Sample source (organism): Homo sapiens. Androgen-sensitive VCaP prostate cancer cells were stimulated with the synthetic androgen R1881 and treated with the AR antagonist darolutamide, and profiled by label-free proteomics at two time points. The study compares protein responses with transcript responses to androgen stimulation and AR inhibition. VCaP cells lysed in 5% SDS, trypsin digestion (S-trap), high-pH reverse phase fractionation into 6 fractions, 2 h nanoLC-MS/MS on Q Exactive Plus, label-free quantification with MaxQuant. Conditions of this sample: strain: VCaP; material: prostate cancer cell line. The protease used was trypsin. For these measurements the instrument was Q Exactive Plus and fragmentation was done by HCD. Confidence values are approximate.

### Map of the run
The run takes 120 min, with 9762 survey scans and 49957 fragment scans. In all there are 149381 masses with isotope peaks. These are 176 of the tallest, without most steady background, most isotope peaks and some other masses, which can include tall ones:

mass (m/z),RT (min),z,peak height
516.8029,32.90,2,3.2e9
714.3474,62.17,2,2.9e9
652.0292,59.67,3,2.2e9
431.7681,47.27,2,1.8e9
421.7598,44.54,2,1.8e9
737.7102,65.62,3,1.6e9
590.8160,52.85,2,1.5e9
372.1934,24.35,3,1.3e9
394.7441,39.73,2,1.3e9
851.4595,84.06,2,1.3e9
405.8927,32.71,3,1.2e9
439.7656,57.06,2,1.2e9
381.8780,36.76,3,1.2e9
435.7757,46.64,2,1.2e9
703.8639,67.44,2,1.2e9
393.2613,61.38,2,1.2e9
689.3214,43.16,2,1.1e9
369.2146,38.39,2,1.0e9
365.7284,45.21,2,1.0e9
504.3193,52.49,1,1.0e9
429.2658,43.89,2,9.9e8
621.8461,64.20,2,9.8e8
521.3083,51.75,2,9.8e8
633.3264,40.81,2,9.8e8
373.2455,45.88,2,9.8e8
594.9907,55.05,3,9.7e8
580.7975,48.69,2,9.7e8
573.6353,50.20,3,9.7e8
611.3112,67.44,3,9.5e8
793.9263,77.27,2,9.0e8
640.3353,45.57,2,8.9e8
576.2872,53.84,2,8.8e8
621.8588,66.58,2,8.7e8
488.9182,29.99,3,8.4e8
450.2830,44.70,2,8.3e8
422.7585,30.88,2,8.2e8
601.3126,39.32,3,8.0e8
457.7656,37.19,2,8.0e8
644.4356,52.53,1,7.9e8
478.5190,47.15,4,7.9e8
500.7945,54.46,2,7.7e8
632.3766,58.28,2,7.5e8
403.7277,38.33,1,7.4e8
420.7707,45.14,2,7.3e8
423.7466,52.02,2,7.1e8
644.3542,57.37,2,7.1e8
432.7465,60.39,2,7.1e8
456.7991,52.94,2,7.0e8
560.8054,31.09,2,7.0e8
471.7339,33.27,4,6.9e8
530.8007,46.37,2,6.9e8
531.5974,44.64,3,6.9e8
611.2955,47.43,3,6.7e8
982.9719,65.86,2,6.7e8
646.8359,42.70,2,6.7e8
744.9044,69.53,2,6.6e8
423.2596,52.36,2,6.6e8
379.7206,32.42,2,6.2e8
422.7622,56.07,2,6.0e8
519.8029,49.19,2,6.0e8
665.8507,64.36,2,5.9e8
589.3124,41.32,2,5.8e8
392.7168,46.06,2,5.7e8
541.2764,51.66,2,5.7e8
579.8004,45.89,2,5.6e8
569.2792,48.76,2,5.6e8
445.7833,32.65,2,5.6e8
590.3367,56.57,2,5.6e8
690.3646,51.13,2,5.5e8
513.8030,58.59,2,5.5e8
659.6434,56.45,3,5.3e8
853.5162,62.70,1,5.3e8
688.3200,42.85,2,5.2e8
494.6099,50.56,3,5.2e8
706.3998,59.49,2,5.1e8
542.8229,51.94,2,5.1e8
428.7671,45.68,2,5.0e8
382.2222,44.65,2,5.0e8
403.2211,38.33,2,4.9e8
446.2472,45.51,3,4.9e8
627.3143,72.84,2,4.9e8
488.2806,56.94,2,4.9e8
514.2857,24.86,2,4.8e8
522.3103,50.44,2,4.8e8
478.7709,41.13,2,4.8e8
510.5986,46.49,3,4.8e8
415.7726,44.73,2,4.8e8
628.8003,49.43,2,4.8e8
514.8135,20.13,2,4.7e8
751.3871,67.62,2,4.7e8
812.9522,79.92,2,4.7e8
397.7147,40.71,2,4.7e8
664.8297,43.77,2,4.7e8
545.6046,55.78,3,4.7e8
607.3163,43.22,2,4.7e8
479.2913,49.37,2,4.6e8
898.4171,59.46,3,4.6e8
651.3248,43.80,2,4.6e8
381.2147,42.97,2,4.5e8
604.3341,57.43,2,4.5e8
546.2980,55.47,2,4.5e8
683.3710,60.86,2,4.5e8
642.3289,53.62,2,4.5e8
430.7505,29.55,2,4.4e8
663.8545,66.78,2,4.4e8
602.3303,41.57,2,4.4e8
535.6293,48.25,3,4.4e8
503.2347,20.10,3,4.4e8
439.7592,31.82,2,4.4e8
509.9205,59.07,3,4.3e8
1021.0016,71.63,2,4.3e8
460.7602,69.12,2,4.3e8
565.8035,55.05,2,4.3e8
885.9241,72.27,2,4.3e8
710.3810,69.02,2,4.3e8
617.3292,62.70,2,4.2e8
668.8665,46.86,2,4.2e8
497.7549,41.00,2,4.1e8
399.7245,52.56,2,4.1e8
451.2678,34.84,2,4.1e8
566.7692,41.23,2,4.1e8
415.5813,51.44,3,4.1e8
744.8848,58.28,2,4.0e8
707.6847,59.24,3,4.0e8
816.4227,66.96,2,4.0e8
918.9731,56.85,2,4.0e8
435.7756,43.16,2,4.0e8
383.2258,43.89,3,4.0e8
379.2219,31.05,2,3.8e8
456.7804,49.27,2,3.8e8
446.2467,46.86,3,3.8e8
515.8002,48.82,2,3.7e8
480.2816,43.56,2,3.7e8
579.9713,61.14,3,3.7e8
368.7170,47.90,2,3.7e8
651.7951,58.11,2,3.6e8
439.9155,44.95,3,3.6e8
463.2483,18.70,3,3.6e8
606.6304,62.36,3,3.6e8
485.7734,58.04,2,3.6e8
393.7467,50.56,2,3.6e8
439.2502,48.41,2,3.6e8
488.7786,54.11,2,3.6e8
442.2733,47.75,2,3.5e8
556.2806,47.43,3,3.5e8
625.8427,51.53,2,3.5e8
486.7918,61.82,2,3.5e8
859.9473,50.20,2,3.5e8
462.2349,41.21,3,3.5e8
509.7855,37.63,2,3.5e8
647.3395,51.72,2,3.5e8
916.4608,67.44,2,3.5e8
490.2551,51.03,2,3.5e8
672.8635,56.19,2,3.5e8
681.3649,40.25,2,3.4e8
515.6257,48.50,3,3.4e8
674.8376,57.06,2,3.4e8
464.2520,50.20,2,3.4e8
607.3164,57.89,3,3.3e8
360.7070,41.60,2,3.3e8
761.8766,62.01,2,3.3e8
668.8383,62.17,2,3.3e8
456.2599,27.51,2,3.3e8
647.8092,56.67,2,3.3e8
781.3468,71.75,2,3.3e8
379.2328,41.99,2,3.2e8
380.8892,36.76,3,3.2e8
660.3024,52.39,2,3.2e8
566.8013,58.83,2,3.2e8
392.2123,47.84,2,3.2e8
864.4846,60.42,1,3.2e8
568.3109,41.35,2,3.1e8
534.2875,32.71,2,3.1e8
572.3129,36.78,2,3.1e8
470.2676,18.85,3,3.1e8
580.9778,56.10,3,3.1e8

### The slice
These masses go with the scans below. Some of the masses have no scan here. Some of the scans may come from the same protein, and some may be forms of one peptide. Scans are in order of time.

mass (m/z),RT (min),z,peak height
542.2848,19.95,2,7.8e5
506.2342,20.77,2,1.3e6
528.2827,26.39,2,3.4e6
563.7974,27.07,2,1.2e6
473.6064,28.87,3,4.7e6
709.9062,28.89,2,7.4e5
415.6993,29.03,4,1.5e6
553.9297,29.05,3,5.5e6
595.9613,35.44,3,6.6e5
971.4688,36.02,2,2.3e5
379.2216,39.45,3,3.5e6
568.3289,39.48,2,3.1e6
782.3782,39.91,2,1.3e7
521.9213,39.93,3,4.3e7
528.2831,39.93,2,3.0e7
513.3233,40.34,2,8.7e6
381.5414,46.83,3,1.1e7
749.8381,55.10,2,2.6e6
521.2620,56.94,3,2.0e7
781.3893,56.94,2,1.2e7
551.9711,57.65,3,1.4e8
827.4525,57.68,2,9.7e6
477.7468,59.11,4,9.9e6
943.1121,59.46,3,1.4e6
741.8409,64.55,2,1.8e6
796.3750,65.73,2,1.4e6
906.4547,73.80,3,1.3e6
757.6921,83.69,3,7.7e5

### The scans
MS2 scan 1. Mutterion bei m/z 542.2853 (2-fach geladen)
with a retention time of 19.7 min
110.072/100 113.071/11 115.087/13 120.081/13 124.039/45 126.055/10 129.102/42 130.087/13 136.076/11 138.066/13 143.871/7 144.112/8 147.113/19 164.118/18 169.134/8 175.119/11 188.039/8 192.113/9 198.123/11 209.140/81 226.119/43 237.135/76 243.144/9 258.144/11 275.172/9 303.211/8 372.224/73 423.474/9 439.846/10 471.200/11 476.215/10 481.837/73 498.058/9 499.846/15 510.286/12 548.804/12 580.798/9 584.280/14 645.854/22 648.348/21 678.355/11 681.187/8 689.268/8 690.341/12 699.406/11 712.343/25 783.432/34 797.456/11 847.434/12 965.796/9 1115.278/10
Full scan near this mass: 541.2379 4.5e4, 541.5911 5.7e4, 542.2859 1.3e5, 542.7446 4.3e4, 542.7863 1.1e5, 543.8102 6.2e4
Assignments: 110.072 -> H immonium | 209.140 -> a2 | 237.135 -> b2 | 372.224 -> y3 | 226.119 -> int. QP | 129.102 -> y1-H2O | 783.432 -> y7-CH4SO | 712.343 -> b6 | 648.348 -> b6-CH4SO | 147.113 -> y1 | 584.280 -> b5 | 130.087 -> y1-NH3 | 847.434 -> y7 | 510.286 -> parent-CH4SO^2+ | 258.144 -> y2-NH3 | 471.200 -> b4 | 198.123 -> int. QP-CO | 476.215 -> int. SM[+15.9949]LQ | 275.172 -> y2
Match: HVSM[+15.9949]LQPQK
Confidence in the match: 99%
Protein: Ubiquitin carboxyl-terminal hydrolase 4 (USP4, Q13107)

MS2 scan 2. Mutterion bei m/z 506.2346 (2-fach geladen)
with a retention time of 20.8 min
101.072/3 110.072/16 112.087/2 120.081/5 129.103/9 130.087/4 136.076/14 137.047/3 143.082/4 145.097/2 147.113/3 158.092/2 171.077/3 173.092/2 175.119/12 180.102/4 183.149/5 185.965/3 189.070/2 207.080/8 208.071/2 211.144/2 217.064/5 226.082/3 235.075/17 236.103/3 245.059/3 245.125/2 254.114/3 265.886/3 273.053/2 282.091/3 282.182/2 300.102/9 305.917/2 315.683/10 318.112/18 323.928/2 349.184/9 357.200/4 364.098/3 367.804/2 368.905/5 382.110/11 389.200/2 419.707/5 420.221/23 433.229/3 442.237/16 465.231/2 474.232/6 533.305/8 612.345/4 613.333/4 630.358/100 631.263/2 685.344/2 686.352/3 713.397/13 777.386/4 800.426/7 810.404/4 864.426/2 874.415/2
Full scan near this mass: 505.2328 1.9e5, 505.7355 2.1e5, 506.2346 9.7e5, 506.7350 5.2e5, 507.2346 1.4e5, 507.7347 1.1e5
Assignments: 630.358 -> y6 | 420.221 -> y4 | 318.112 -> b3-CH4SO | 235.075 -> b2 | 713.397 -> y7-CH4SO | 175.119 -> y1 | 382.110 -> b3 | 315.683 -> y6^2+ | 349.184 -> y3 | 207.080 -> a2 | 533.305 -> y5 | 800.426 -> y8-CH4SO | 474.232 -> parent-CH4SO^2+ | 183.149 -> int. PI-CO | 217.064 -> b2-H2O | 613.333 -> y6-NH3 | 357.200 -> y7-CH4SO^2+ | 612.345 -> y6-H2O | 777.386 -> y7 | 364.098 -> b3-H2O | 171.077 -> b2-CH4SO | 211.144 -> int. PI | 245.125 -> y2-NH3 | 864.426 -> y8 | 112.087 -> R-NH3 immonium | 158.092 -> y1-NH3 | 282.182 -> int. PIA | 389.200 -> y7^2+
Match: M[+15.9949]SM[+15.9949]PIASSR
Confidence in the match: 99%
Protein: ATP-dependent RNA helicase DHX33 (DHX33, Q9H6R0)

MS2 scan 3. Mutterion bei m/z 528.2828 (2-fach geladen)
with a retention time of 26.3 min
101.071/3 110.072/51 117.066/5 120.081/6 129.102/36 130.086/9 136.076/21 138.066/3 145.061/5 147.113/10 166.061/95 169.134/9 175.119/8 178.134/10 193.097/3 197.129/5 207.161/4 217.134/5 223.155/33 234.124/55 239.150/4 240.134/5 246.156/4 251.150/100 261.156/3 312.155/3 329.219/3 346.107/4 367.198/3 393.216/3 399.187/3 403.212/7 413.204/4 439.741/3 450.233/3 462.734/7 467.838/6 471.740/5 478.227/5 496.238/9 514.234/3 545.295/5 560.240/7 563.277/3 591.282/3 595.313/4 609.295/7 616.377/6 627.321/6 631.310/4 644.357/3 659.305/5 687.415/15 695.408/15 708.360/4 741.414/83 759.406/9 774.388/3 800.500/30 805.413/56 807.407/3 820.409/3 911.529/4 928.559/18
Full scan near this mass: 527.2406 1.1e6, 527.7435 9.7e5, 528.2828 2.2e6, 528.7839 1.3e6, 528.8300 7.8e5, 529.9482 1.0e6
Assignments: 251.150 -> b2 | 741.414 -> y7-CH4SO | 805.413 -> y7 | 110.072 -> H immonium | 129.102 -> y1-H2O | 223.155 -> a2 | 147.113 -> y1 | 130.086 -> y1-NH3 | 609.295 -> y5 | 560.240 -> int. PVS[+27.9949]TM[+15.9949] | 462.734 -> y8-H2O^2+ | 403.212 -> y7^2+ | 471.740 -> y8^2+ | 659.305 -> int. PVS[+27.9949]TM[+15.9949]V | 545.295 -> y5-CH4SO | 708.360 -> y6 | 413.204 -> int. PVS[+27.9949]T | 591.282 -> y5-H2O | 393.216 -> y3 | 439.741 -> y8-CH4SO^2+ | 312.155 -> int. PVS[+27.9949] | 644.357 -> y6-CH4SO | 329.219 -> y3-CH4SO
Match: IHPVS[+27.9949]TM[+15.9949]VK
Confidence in the match: 60%
Alternative assignments: IHPVST[+27.9949]M[+15.9949]VK (30%)
Positional isomers that this scan does not fully resolve.
Protein: L-lactate dehydrogenase B chain (LDHB, P07195)

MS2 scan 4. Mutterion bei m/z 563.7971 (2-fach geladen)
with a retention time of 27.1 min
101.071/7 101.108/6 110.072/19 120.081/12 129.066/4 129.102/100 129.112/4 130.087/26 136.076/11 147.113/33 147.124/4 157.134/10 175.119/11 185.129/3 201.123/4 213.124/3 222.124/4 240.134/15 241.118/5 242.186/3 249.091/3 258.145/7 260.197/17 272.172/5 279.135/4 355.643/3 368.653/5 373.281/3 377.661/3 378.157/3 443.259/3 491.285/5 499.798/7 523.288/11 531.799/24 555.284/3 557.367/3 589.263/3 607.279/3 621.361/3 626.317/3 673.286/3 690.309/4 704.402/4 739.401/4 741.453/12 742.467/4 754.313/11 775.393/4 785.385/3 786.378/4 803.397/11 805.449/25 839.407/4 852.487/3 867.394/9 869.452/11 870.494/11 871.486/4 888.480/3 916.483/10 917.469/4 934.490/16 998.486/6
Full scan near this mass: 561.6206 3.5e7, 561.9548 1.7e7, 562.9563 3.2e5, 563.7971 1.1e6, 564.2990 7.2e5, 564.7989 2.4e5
Assignments: 129.102 -> y1-H2O | 147.113 -> y1 | 130.087 -> y1-NH3 | 805.449 -> y7-CH4SO | 531.799 -> parent-CH4SO^2+ | 260.197 -> y2 | 934.490 -> y8-CH4SO | 240.134 -> b2-H2O | 803.397 -> b7-CH4SO | 754.313 -> b6 | 869.452 -> y7 | 916.483 -> b8-CH4SO | 867.394 -> b7 | 258.145 -> b2 | 998.486 -> y8 | 101.108 -> a1 | 368.653 -> b6-H2O^2+ | 241.118 -> b2-NH3 | 690.309 -> b6-CH4SO | 704.402 -> y6-CH4SO | 555.284 -> parent-NH3^2+ | 621.361 -> y5 | 377.661 -> b6^2+ | 589.263 -> b5-H2O | 242.186 -> y2-H2O | 557.367 -> y5-CH4SO | 373.281 -> y3 | 607.279 -> b5
Match: KETM[+15.9949]TM[+15.9949]ILK
Confidence in the match: 99%
Protein: Ribosomal protein S6 kinase alpha-3 (RPS6KA3, P51812)

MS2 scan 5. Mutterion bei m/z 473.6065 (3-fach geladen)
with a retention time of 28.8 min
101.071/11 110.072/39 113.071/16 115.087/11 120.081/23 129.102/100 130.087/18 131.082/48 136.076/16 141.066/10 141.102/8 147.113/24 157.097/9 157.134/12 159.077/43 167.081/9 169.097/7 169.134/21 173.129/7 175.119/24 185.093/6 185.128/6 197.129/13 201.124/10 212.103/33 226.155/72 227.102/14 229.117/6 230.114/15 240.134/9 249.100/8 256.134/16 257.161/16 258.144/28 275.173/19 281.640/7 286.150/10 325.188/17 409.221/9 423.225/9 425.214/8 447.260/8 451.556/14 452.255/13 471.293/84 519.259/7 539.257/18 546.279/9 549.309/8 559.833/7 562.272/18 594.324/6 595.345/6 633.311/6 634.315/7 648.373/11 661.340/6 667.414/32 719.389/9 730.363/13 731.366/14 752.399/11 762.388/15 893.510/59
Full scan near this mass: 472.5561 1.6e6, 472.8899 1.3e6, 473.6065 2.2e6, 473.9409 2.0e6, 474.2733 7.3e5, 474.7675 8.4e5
Assignments: 129.102 -> y1-H2O | 471.293 -> y4 | 893.510 -> y8 | 131.082 -> a2 | 159.077 -> b2 | 212.103 -> b3-H2O | 667.414 -> y6 | 258.144 -> y2-NH3 | 147.113 -> y1 | 275.173 -> y2 | 130.087 -> y1-NH3 | 325.188 -> int. PVQ | 257.161 -> y2-H2O | 230.114 -> b3 | 648.373 -> int. PKPEPV | 101.071 -> Q immonium | 752.399 -> b8 | 141.066 -> b2-H2O | 240.134 -> int. AAP | 423.225 -> int. PEPV | 447.260 -> y8^2+ | 559.833 -> y10^2+
Match: ASAAPKPEPVPVQK
Confidence in the match: 99%
Protein: PDZ and LIM domain protein 5 (PDLIM5, Q96HC4)

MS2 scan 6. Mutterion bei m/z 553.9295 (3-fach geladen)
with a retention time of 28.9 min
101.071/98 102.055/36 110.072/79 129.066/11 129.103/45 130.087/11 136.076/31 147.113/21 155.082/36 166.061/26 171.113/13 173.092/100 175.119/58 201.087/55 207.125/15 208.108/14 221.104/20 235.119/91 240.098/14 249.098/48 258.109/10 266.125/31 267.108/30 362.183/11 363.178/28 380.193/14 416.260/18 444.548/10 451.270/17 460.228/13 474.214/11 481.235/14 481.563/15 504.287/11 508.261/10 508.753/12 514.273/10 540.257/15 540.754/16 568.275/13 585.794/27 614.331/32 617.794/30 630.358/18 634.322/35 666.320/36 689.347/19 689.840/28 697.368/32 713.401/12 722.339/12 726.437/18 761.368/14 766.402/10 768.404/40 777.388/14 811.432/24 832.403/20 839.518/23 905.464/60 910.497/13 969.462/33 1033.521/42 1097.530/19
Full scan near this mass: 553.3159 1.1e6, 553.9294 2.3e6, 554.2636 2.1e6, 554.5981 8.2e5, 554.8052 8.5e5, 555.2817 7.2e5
Assignments: 173.092 -> a2 | 101.071 -> Q immonium | 110.072 -> H immonium | 905.464 -> y7-CH4SO | 175.119 -> y1 | 201.087 -> b2 | 1033.521 -> y8-CH4SO | 768.404 -> y6-CH4SO | 102.055 -> E immonium | 666.320 -> y10^2+ | 634.322 -> y10-CH4SO^2+ | 969.462 -> y7 | 697.368 -> y5-CH4SO | 614.331 -> y4 | 136.076 -> Y immonium | 617.794 -> y9^2+ | 363.178 -> int. QPH | 585.794 -> y9-CH4SO^2+ | 832.403 -> y6 | 1097.530 -> y8 | 451.270 -> y3 | 540.754 -> y8-NH3^2+ | 761.368 -> y5 | 444.548 -> y10^3+
Match: AEQPHQHAM[+15.9949]YYLR
Confidence in the match: 99%
Protein: Insulin-degrading enzyme (IDE, P14735)

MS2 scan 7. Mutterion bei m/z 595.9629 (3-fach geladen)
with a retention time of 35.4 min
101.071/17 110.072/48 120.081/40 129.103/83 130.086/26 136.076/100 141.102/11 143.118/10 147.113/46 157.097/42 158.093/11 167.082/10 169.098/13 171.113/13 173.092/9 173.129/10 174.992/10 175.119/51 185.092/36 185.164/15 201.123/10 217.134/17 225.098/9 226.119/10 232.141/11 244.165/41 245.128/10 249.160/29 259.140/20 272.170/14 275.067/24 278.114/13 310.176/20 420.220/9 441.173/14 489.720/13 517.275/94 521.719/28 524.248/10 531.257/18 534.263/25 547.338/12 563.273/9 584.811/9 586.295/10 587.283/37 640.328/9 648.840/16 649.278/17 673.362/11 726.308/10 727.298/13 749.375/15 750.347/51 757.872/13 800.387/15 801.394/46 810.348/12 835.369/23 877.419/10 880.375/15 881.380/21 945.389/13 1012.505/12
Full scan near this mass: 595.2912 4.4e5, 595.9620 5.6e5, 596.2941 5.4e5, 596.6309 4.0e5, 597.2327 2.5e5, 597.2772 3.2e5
Assignments: 517.275 -> y5 | 175.119 -> y1 | 801.394 -> y14^2+ | 157.097 -> a2 | 185.092 -> b2 | 259.140 -> y5^2+ | 101.071 -> Q immonium | 648.840 -> y12^2+ | 749.375 -> y13-NH3^2+ | 757.872 -> y13^2+ | 1012.505 -> y10 | 673.362 -> y7 | 158.093 -> y1-NH3 | 232.141 -> y2 | 167.082 -> b2-H2O | 420.220 -> y4 | 640.328 -> y12-NH3^2+ | 584.811 -> y11^2+
Match: SPSW[+31.9898]QRPNQGVPSTGR
Confidence in the match: 90%
Protein: PDZ and LIM domain protein 5 (PDLIM5, Q96HC4)

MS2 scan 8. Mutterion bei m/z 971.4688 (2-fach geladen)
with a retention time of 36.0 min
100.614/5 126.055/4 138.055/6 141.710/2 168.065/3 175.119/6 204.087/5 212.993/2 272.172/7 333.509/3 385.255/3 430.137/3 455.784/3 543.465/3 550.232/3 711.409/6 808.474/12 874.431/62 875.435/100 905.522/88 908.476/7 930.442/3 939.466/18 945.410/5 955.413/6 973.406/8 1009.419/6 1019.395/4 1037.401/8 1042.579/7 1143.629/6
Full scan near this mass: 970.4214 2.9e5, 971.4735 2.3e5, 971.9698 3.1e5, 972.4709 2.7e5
Assignments: 905.522 -> y8 | 939.466 -> parent-CH4SO^2+ | 808.474 -> y7 | 1037.401 -> b10 | 973.406 -> b10-CH4SO | 272.172 -> y2 | 1042.579 -> y9 | 1009.419 -> a10 | 175.119 -> y1 | 711.409 -> y6 | 1143.629 -> y10 | 1019.395 -> b10-H2O | 430.137 -> b4 | 385.255 -> y3
Match: [-17.0265]-QNM[+15.9949]GPSGQTHPPPQTLPR
Confidence in the match: 99%
Protein: RNA-binding protein 12 (RBM12, Q9NTZ6)

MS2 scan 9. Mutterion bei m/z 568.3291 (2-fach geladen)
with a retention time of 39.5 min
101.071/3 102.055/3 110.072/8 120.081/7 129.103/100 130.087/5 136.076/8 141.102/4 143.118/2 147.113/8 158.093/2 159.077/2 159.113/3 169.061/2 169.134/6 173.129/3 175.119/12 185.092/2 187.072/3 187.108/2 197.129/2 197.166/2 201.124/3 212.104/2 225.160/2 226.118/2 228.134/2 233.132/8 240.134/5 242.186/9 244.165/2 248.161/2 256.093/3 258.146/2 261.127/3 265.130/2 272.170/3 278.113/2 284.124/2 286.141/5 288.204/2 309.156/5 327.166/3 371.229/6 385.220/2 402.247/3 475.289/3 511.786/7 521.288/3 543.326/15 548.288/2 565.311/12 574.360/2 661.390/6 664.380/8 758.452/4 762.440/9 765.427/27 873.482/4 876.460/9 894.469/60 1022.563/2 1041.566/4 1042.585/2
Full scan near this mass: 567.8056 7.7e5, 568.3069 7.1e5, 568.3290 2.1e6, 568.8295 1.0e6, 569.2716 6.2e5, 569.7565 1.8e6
Assignments: 894.469 -> y7 | 765.427 -> y6 | 175.119 -> y1 | 565.311 -> y4 | 876.460 -> y7-H2O | 242.186 -> b2 | 136.076 -> Y immonium | 664.380 -> y5 | 511.786 -> y8^2+ | 371.229 -> b3 | 102.055 -> E immonium | 402.247 -> y3 | 288.204 -> y2 | 225.160 -> b2-NH3 | 1022.563 -> y8 | 158.093 -> y1-NH3 | 385.220 -> y3-NH3 | 548.288 -> y4-NH3
Match: LKETVYNLR
Confidence in the match: 99%
Protein: Golgi integral membrane protein 4 (GOLIM4, O00461)

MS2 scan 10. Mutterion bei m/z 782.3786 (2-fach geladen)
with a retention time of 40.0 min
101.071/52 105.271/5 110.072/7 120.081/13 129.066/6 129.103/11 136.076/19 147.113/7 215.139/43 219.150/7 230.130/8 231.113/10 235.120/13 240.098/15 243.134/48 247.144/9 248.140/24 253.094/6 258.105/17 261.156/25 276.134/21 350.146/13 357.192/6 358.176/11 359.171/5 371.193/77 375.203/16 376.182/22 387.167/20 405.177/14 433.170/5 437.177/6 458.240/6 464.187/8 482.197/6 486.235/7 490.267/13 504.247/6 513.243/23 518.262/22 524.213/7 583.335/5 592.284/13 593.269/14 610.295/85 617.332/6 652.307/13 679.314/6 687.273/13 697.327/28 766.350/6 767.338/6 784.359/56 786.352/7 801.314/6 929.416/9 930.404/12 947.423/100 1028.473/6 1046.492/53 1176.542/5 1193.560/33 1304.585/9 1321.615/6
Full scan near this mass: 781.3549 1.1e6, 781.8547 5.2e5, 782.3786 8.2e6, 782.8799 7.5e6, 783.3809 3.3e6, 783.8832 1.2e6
Assignments: 947.423 -> y8 | 610.295 -> y5 | 371.193 -> b3 | 784.359 -> y7 | 1046.492 -> y9 | 101.071 -> Q immonium | 243.134 -> b2 | 215.139 -> a2 | 1193.560 -> y10 | 697.327 -> y6 | 261.156 -> y2 | 248.140 -> int. QF-CO | 513.243 -> y4 | 376.182 -> y3 | 518.262 -> b4 | 276.134 -> int. QF | 387.167 -> int. EQF-H2O | 136.076 -> Y immonium | 375.203 -> int. QFV | 405.177 -> int. EQF | 593.269 -> y5-NH3 | 235.120 -> int. PH | 652.307 -> b11^2+ | 490.267 -> a4 | 350.146 -> int. PHD | 120.081 -> F immonium | 592.284 -> y5-H2O | 930.404 -> y8-NH3 | 129.103 -> y1-H2O | 358.176 -> y3-H2O | 1304.585 -> y11-NH3 | 247.144 -> int. FV | 929.416 -> y8-H2O | 464.187 -> int. PHDN | 219.150 -> int. FV-CO | 110.072 -> H immonium | 147.113 -> y1 | 504.247 -> int. EQFV | 1321.615 -> y11 | 253.094 -> int. HD | 767.338 -> y7-NH3 | 617.332 -> b5 | 679.314 -> y6-H2O | 1028.473 -> y9-H2O | 766.350 -> y7-H2O | 437.177 -> int. SPHD | 1176.542 -> y10-NH3
Match: IEQFVYSSPHDNK
Confidence in the match: 99%
Protein: Serine--tRNA ligase, cytoplasmic (SARS1, P49591)

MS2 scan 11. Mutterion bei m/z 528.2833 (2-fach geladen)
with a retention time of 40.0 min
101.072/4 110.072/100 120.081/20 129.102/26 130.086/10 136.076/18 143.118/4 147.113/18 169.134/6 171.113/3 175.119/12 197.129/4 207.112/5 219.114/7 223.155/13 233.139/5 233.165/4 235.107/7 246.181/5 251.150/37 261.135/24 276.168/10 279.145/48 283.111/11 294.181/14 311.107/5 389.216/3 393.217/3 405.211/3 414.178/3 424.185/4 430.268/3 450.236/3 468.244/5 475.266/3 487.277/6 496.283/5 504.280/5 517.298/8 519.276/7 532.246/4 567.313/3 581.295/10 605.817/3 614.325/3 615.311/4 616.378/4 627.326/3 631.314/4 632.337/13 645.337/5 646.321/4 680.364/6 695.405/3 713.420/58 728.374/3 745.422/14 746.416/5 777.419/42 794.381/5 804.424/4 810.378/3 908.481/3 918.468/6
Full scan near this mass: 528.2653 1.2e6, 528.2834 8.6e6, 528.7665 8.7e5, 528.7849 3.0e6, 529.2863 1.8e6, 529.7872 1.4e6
Assignments: 110.072 -> H immonium | 713.420 -> y7-CH4SO | 279.145 -> b2 | 777.419 -> y7 | 251.150 -> a2 | 129.102 -> y1-H2O | 261.135 -> b2-H2O | 147.113 -> y1 | 581.295 -> y5 | 130.086 -> y1-NH3 | 517.298 -> y5-CH4SO | 519.276 -> parent-H2O^2+ | 169.134 -> int. PV-CO | 680.364 -> y6 | 496.283 -> parent-CH4SO^2+ | 246.181 -> y2 | 645.337 -> b6-H2O | 532.246 -> int. PVSTM[+15.9949] | 631.314 -> int. PVSTM[+15.9949]V | 197.129 -> int. PV | 393.217 -> y3 | 389.216 -> y7^2+ | 430.268 -> y4-CH4SO | 810.378 -> b7 | 475.266 -> b4
Match: [+27.9949]-IHPVSTM[+15.9949]VK
Confidence in the match: 85%
Protein: L-lactate dehydrogenase B chain (LDHB, P07195)

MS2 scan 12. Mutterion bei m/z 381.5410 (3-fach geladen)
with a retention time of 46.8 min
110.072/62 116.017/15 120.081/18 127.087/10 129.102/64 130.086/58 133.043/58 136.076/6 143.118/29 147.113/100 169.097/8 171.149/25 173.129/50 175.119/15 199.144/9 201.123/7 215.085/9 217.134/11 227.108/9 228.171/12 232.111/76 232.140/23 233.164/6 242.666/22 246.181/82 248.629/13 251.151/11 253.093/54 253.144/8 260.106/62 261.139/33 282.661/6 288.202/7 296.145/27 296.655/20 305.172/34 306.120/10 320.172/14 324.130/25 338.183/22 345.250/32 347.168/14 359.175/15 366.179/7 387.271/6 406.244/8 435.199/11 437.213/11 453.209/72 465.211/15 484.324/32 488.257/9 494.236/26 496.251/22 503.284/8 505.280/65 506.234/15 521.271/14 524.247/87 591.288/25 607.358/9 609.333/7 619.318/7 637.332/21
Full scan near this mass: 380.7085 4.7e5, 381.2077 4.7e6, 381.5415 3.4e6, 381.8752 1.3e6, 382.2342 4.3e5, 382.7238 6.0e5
Assignments: no ion series assigned
Match: unidentified

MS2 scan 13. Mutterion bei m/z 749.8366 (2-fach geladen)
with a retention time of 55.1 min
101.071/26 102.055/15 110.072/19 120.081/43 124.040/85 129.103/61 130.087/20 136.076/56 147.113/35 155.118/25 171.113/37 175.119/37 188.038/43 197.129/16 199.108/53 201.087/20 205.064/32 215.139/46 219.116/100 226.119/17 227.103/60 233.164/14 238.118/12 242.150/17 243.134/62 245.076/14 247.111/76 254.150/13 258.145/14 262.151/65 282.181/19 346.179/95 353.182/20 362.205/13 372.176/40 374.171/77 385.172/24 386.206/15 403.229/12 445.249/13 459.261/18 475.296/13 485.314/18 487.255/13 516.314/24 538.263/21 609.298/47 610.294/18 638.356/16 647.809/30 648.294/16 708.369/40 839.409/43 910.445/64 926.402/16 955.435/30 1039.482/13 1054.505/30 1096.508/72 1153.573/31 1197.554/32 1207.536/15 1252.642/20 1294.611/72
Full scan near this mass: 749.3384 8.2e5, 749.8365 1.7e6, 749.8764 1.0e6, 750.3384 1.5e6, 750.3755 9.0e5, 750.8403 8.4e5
Assignments: 374.171 -> y3-NH3 | 1096.508 -> y10 | 1294.611 -> y12 | 262.151 -> y2 | 910.445 -> y8 | 609.298 -> y5 | 120.081 -> F immonium | 839.409 -> y7 | 708.369 -> y6 | 175.119 -> y1 | 205.064 -> b2 | 1197.554 -> y11 | 647.809 -> y12^2+ | 385.172 -> int. PTGE | 538.263 -> y4 | 102.055 -> E immonium | 1039.482 -> y9 | 238.118 -> b3-CH4SO
Match: GM[+15.9949]PTGEAMVAFESR
Confidence in the match: 99%
Protein: RNA-binding protein 12 (RBM12, Q9NTZ6)

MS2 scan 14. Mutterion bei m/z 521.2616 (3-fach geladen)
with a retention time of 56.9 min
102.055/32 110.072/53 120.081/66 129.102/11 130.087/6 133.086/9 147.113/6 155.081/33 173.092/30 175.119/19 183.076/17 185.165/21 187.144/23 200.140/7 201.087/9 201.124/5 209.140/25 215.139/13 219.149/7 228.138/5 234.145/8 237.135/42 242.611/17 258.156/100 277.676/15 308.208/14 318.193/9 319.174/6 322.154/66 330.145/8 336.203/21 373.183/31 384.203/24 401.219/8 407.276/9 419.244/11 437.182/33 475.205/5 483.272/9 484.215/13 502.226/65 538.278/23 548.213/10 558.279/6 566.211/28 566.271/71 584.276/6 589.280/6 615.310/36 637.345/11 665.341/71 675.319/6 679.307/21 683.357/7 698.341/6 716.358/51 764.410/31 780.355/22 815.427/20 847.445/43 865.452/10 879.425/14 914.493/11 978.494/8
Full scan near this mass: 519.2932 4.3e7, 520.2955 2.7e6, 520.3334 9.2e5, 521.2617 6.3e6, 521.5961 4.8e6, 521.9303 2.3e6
Assignments: 258.156 -> y2-CH4SO | 665.341 -> b6-H2O | 566.271 -> b5-H2O | 322.154 -> y2 | 120.081 -> F immonium | 502.226 -> y4-CH4SO | 110.072 -> H immonium | 716.358 -> y6-CH4SO | 237.135 -> int. VH | 615.310 -> y5-CH4SO | 437.182 -> y3 | 102.055 -> a1 | 764.410 -> b7-H2O | 373.183 -> y3-CH4SO | 173.092 -> a2 | 209.140 -> int. VH-CO | 384.203 -> int. FVH | 187.144 -> int. TL-CO | 780.355 -> y6 | 336.203 -> int. VHV | 679.307 -> y5 | 815.427 -> y7-CH4SO | 175.119 -> y1 | 183.076 -> b2-H2O | 879.425 -> y7 | 215.139 -> int. TL | 914.493 -> y8-CH4SO | 865.452 -> b8-H2O | 548.213 -> y4-H2O | 483.272 -> int. FVHV | 201.087 -> b2 | 978.494 -> y8 | 330.145 -> b3-H2O | 683.357 -> b6 | 558.279 -> y9^2+ | 201.124 -> int. VT
Match: EAFVHVVTLEDM[+15.9949]R
Confidence in the match: 99%
Protein: RNA-binding protein 12 (RBM12, Q9NTZ6)

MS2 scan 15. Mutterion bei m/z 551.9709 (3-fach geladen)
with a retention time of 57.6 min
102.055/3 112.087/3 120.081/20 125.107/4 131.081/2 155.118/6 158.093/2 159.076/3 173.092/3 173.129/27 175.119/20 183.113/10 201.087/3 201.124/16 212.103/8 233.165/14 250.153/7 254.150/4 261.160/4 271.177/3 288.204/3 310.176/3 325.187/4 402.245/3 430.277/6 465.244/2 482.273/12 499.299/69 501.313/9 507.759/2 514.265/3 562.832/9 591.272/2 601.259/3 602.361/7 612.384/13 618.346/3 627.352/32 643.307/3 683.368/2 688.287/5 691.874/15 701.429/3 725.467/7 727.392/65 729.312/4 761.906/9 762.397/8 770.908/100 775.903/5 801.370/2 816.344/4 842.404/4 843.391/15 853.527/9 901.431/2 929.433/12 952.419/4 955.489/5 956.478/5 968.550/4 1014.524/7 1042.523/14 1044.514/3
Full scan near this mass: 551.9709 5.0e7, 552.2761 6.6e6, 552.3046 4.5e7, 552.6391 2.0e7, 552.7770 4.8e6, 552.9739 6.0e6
Assignments: 770.908 -> y13^2+ | 499.299 -> y4 | 727.392 -> y12^2+ | 627.352 -> y10^2+ | 173.129 -> a2 | 175.119 -> y1 | 201.124 -> b2 | 691.874 -> y11^2+ | 1042.523 -> b9 | 612.384 -> y5 | 482.273 -> y4-NH3 | 929.433 -> b8 | 183.113 -> b2-H2O | 562.832 -> y9^2+ | 853.527 -> y7 | 761.906 -> y13-H2O^2+ | 762.397 -> y13-NH3^2+ | 212.103 -> int. PN | 1014.524 -> a9 | 250.153 -> y4^2+ | 725.467 -> y6 | 254.150 -> b3-H2O | 325.187 -> int. LPN | 968.550 -> y8 | 102.055 -> E immonium | 159.076 -> int. SA | 288.204 -> y2 | 271.177 -> y2-NH3 | 173.092 -> int. AE-CO | 201.087 -> int. AE | 112.087 -> R-NH3 immonium | 402.245 -> y3 | 618.346 -> y10-H2O^2+ | 801.370 -> b7 | 131.081 -> int. SA-CO | 158.093 -> y1-NH3
Match: LSAEERDQLLPNLR
Confidence in the match: 99%
Protein: Pterin-4-alpha-carbinolamine dehydratase (PCBD1, P61457)

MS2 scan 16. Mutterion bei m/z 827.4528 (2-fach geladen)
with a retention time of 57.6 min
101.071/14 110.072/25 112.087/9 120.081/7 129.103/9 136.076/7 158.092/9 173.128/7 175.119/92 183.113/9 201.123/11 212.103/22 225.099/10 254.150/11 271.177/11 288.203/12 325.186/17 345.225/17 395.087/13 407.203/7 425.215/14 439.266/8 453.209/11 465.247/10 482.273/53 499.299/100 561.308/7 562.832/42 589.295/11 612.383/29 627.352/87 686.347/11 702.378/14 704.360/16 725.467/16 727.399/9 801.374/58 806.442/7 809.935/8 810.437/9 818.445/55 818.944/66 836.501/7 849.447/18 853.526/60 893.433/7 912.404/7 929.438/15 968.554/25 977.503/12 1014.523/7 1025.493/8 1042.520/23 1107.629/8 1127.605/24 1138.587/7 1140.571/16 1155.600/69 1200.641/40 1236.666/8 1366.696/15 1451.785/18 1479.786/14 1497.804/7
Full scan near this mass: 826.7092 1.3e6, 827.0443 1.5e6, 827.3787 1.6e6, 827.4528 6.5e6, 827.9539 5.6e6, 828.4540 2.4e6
The same neutral mass as scan 15, at another charge and at about the same time. The peaks in common include scan 15's y4, y5, y6, y7, y8, y9^2+, y10^2+ and y12^2+.
Assignments: 499.299 -> y4 | 175.119 -> y1 | 627.352 -> y10^2+ | 1155.600 -> b10 | 818.944 -> parent-NH3^2+ | 853.526 -> y7 | 801.374 -> b7 | 818.445 -> parent-H2O^2+ | 482.273 -> y4-NH3 | 562.832 -> y9^2+ | 612.383 -> y5 | 968.554 -> y8 | 1127.605 -> a10 | 1042.520 -> b9 | 212.103 -> int. PN | 1451.785 -> a13 | 325.186 -> int. LPN | 725.467 -> y6 | 1366.696 -> b12 | 929.438 -> b8 | 1479.786 -> b13 | 101.071 -> Q immonium | 288.203 -> y2 | 201.123 -> b2 | 271.177 -> y2-NH3 | 254.150 -> b3-H2O | 686.347 -> b6 | 158.092 -> y1-NH3 | 727.399 -> y12^2+ | 112.087 -> R-NH3 immonium | 183.113 -> b2-H2O | 1236.666 -> y10-NH3 | 1107.629 -> y9-NH3 | 1025.493 -> b9-NH3 | 1014.523 -> a9 | 912.404 -> b8-NH3 | 173.128 -> a2 | 836.501 -> y7-NH3
Match: LSAEERDQLLPNLR
Confidence in the match: 99%
Protein: Pterin-4-alpha-carbinolamine dehydratase (PCBD1, P61457)

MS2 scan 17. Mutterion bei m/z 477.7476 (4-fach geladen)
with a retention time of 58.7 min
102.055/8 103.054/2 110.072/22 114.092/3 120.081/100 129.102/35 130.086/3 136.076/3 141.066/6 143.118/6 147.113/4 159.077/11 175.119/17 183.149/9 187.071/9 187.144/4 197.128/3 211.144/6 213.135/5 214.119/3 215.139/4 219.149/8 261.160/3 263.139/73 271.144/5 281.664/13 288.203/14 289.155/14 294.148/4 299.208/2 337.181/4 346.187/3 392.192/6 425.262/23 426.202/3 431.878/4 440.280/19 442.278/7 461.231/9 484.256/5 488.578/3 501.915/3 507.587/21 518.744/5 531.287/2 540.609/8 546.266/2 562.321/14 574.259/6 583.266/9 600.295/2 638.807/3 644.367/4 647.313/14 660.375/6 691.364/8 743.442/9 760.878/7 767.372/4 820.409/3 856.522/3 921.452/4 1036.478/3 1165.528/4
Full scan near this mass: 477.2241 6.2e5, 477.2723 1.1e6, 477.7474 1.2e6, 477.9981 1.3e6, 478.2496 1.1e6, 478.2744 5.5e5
Assignments: 120.081 -> F immonium | 425.262 -> y3 | 110.072 -> H immonium | 507.587 -> y13^3+ | 175.119 -> y1 | 289.155 -> b2 | 288.203 -> y2 | 647.313 -> y10^2+ | 562.321 -> y4 | 281.664 -> y4^2+ | 583.266 -> y9^2+ | 743.442 -> b7 | 461.231 -> y7^2+ | 102.055 -> E immonium | 540.609 -> y14^3+ | 691.364 -> y5 | 760.878 -> y13^2+ | 574.259 -> y9-H2O^2+ | 484.256 -> b5-H2O | 518.744 -> y8^2+ | 213.135 -> y3^2+ | 271.144 -> b2-H2O | 337.181 -> y5-H2O^2+ | 1165.528 -> y9 | 921.452 -> y7 | 431.878 -> y10^3+ | 346.187 -> y5^2+ | 1036.478 -> y8 | 488.578 -> y12^3+ | 820.409 -> y6 | 214.119 -> int. VGG | 114.092 -> a1 | 261.160 -> a2 | 600.295 -> b11-H2O^2+ | 299.208 -> int. GIK
Match: [+27.9949]-IFVGGIKEDTEEHHLR
Confidence in the match: 40%
Alternative assignments: [+27.9949]-LFVGGIKEDTEEHHLR (40%)
Leucine and isoleucine cannot be told apart here.
Protein: Heterogeneous nuclear ribonucleoprotein A1 (HNRNPA1, P09651) (or a close relative), if the peptide is right

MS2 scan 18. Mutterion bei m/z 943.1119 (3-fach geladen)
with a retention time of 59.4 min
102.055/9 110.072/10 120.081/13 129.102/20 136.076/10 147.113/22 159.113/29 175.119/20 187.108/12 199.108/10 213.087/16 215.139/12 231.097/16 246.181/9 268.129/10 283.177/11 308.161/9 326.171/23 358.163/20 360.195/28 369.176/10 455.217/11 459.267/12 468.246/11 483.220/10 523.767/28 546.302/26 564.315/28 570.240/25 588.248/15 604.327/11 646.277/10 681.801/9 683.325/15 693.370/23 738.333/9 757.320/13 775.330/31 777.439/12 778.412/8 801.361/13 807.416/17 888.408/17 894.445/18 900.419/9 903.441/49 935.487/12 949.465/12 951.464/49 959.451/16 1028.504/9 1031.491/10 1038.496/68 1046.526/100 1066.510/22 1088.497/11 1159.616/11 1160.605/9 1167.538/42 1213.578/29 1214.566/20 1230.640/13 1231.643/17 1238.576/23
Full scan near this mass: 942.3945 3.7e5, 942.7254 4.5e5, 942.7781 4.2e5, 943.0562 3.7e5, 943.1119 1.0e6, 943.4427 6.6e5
Assignments: 1038.496 -> y10 | 951.464 -> y9 | 1167.538 -> y11 | 360.195 -> y3 | 546.302 -> y5 | 570.240 -> b5-H2O | 326.171 -> b3-H2O | 693.370 -> y6 | 1238.576 -> y12 | 175.119 -> y1 | 358.163 -> int. IED | 894.445 -> y8 | 807.416 -> y7 | 213.087 -> b2-H2O | 231.097 -> b2 | 588.248 -> b5 | 683.325 -> b6-H2O | 120.081 -> F immonium | 459.267 -> y4 | 283.177 -> int. PGK | 455.217 -> b4-H2O | 738.333 -> b13^2+ | 102.055 -> a1
Match: ETIEDLPGKM[+15.9949]DTELAESGSNFSVGQR as its M+1 isotope
Confidence in the match: 95%
Alternative assignments: ETIEDLP[+15.9949]GKMDTELAESGSNFSVGQR as its M+1 isotope (5%)
Positional isomers that this scan does not fully resolve.
Protein: ATP-binding cassette sub-family C member 4 (ABCC4, O15439)

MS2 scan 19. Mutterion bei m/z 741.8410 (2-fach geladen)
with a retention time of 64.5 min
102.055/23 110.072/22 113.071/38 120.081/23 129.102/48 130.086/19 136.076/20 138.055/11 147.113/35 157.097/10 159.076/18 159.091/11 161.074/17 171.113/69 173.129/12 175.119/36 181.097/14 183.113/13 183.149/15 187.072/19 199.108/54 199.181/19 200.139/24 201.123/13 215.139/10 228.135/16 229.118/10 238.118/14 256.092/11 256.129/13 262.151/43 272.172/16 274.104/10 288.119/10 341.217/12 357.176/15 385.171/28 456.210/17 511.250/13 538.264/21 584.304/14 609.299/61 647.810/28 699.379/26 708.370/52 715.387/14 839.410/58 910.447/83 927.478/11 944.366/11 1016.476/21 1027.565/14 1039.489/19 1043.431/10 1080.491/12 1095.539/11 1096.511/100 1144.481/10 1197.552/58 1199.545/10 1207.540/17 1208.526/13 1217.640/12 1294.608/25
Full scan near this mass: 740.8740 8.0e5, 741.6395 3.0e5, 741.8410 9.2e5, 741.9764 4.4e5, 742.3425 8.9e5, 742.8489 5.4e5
Against scan 13, the neutral mass is about 15.99 Da lighter. Shared peaks include scan 13's y6, y7, y8, y9, y10, y11, y12 and y12^2+.
Assignments: 1096.511 -> y10 | 910.447 -> y8 | 171.113 -> int. VA | 609.299 -> y5 | 1197.552 -> y11 | 839.410 -> y7 | 199.108 -> int. PT | 708.370 -> y6 | 262.151 -> y2 | 175.119 -> y1 | 385.171 -> int. PTGE | 647.810 -> y12^2+ | 1294.608 -> y12 | 102.055 -> E immonium | 120.081 -> F immonium | 538.264 -> y4 | 187.072 -> int. GE | 1039.489 -> y9 | 159.076 -> int. TG | 456.210 -> int. PTGEA | 161.074 -> a2 | 238.118 -> int. PTG-H2O | 181.097 -> int. PT-H2O | 256.129 -> int. PTG | 288.119 -> int. TGE
Match: GMPTGEAMVAFESR
Confidence in the match: 99%
Protein: RNA-binding protein 12 (RBM12, Q9NTZ6)

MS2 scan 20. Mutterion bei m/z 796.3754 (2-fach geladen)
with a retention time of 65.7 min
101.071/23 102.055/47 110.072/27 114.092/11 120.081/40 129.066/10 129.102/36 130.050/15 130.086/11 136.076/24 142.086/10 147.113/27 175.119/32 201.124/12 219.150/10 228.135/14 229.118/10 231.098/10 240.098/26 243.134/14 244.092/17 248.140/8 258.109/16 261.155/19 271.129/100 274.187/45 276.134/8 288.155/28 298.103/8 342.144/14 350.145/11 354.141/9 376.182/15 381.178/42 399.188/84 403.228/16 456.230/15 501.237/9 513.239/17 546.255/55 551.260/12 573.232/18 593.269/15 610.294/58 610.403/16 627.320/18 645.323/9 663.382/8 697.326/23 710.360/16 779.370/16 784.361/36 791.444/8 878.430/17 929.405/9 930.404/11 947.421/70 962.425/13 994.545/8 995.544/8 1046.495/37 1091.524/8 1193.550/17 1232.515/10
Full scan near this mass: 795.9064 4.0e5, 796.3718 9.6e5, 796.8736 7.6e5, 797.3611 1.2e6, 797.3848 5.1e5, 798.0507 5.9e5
Relative to scan 10, this peptide measures about 27.99 Da heavier. Shared peaks include that scan's y3, y4, y5, y6, y7, y8, y9 and y10. Shifted by that mass: scan 10's b2 to 271.129, b3 to 399.188, b4 to 546.255, b5 to 645.323.
Assignments: 271.129 -> b2 | 399.188 -> b3 | 947.421 -> y8 | 610.294 -> y5 | 546.255 -> b4 | 102.055 -> E immonium | 381.178 -> b3-H2O | 120.081 -> F immonium | 1046.495 -> y9 | 784.361 -> y7 | 129.102 -> y1-H2O | 147.113 -> y1 | 110.072 -> H immonium | 240.098 -> int. EQ-H2O | 136.076 -> Y immonium | 697.326 -> y6 | 101.071 -> Q immonium | 261.155 -> y2 | 1193.550 -> y10 | 513.239 -> y4 | 258.109 -> int. EQ | 376.182 -> y3 | 593.269 -> y5-NH3 | 243.134 -> a2 | 114.092 -> a1 | 350.145 -> int. PHD | 130.086 -> y1-NH3 | 930.404 -> y8-H2O iso1 | 142.086 -> b1 | 929.405 -> y8-H2O | 645.323 -> b5 | 248.140 -> int. QF-CO | 276.134 -> int. QF
Match: [+27.9949]-IEQFVYSSPHDNK
Confidence in the match: 85%
Protein: Serine--tRNA ligase, cytoplasmic (SARS1, P49591)

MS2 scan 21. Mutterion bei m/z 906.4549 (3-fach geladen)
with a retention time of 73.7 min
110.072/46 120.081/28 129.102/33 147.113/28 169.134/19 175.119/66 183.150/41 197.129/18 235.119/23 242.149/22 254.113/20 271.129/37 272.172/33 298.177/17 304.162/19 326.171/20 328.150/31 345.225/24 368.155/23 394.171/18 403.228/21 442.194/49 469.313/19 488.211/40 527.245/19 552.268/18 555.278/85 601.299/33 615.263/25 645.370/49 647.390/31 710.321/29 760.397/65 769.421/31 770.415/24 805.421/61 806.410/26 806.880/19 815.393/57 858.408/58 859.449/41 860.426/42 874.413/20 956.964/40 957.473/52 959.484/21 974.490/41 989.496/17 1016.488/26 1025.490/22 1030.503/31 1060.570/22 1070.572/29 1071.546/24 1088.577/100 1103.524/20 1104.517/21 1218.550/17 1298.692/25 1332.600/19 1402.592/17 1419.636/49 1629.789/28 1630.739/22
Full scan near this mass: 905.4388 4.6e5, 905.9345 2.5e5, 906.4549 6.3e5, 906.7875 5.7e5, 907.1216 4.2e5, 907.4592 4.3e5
Assignments: 1088.577 -> b10 | 555.278 -> b5 | 175.119 -> y1 | 760.397 -> y6 | 805.421 -> b7 | 815.393 -> y14^2+ | 957.473 -> y8-NH3 | 442.194 -> b4 | 1419.636 -> y12 | 645.370 -> y5 | 110.072 -> H immonium | 974.490 -> y8 | 859.449 -> y7 | 956.964 -> y17^2+ | 271.129 -> b2 | 328.150 -> b3 | 1070.572 -> b10-H2O | 710.321 -> y12^2+ | 1629.789 -> y14 | 1016.488 -> y18-H2O^2+ | 1298.692 -> b12 | 1071.546 -> b10-NH3 | 235.119 -> int. HP | 1025.490 -> y18^2+ | 403.228 -> y3 | 1103.524 -> y9 | 527.245 -> int. PISND | 169.134 -> int. VP-CO | 806.880 -> y14-NH3^2+ | 304.162 -> y2 | 1332.600 -> y11 | 197.129 -> int. VP | 552.268 -> y9^2+ | 989.496 -> b9 | 1402.592 -> y12-NH3 | 1218.550 -> y10 | 298.177 -> int. PIS
Match: [+27.9949]-EIGNLLHPSVPISNDEDVDNKVER
Confidence in the match: 90%
Protein: Serine--tRNA ligase, cytoplasmic (SARS1, P49591)

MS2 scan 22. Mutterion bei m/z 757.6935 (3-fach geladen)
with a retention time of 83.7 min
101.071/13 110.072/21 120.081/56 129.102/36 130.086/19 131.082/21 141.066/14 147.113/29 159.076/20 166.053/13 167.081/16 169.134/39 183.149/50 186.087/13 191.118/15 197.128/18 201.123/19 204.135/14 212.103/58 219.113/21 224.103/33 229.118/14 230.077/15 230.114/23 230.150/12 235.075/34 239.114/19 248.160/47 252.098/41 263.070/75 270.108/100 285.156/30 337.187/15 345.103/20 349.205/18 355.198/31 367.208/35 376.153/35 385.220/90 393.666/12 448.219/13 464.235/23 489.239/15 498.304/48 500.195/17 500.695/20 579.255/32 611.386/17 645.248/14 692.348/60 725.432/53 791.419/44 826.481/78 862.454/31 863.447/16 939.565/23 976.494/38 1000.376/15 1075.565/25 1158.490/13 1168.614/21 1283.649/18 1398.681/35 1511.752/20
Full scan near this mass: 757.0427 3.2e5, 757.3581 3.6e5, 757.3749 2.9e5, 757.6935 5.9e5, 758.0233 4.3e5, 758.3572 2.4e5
Assignments: no ion series assigned
Match: no confident match

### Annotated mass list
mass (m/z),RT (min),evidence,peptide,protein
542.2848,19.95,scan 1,HVSM[+15.9949]LQPQK,USP4
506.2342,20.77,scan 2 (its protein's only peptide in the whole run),M[+15.9949]SM[+15.9949]PIASSR,DHX33 (rests on one peptide)
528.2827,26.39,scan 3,IHPVS[+27.9949]TM[+15.9949]VK (site uncertain),LDHB
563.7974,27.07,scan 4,KETM[+15.9949]TM[+15.9949]ILK,RPS6KA3
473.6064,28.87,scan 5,ASAAPKPEPVPVQK,PDLIM5
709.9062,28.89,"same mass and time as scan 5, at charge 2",ASAAPKPEPVPVQK,PDLIM5
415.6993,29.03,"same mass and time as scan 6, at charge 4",AEQPHQHAM[+15.9949]YYLR,IDE
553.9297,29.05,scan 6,AEQPHQHAM[+15.9949]YYLR,IDE
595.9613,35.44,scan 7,SPSW[+31.9898]QRPNQGVPSTGR,PDLIM5
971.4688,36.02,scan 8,[-17.0265]-QNM[+15.9949]GPSGQTHPPPQTLPR,RBM12
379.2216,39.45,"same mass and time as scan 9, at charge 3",LKETVYNLR,GOLIM4
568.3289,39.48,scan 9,LKETVYNLR,GOLIM4
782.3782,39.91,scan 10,IEQFVYSSPHDNK,SARS1
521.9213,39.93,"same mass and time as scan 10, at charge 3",IEQFVYSSPHDNK,SARS1
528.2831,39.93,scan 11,[+27.9949]-IHPVSTM[+15.9949]VK,LDHB
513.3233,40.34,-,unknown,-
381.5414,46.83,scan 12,unknown,-
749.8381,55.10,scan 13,GM[+15.9949]PTGEAMVAFESR,RBM12
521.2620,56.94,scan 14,EAFVHVVTLEDM[+15.9949]R,RBM12
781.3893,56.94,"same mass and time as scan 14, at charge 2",EAFVHVVTLEDM[+15.9949]R,RBM12
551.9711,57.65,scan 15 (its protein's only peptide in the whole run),LSAEERDQLLPNLR,PCBD1 (rests on one peptide)
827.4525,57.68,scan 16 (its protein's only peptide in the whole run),LSAEERDQLLPNLR,PCBD1 (rests on one peptide)
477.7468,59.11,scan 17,[+27.9949]-IFVGGIKEDTEEHHLR (only a guess),"HNRNPA1 (or a close relative), if the peptide is right"
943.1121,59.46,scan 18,ETIEDLPGKM[+15.9949]DTELAESGSNFSVGQR as its M+1 isotope (site uncertain),ABCC4
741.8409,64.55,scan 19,GMPTGEAMVAFESR,RBM12
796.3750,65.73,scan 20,[+27.9949]-IEQFVYSSPHDNK,SARS1
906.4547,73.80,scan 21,[+27.9949]-EIGNLLHPSVPISNDEDVDNKVER,SARS1
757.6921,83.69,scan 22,unknown,-

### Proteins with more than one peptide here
- Scans 5 and 7: 2 peptides of PDZ and LIM domain protein 5 (PDLIM5, Q96HC4). These scans cover residues 84-97 and 360-375 of its 596 residues.
- Scans 8, 13, 14 and 19: 3 peptides of RNA-binding protein 12 (RBM12, Q9NTZ6). These scans cover residues 393-410, 613-625 and 894-907 of its 932 residues.
- Scans 10, 20 and 21: 2 peptides of Serine--tRNA ligase, cytoplasmic (SARS1, P49591). These scans cover residues 134-157 and 324-336 of its 514 residues.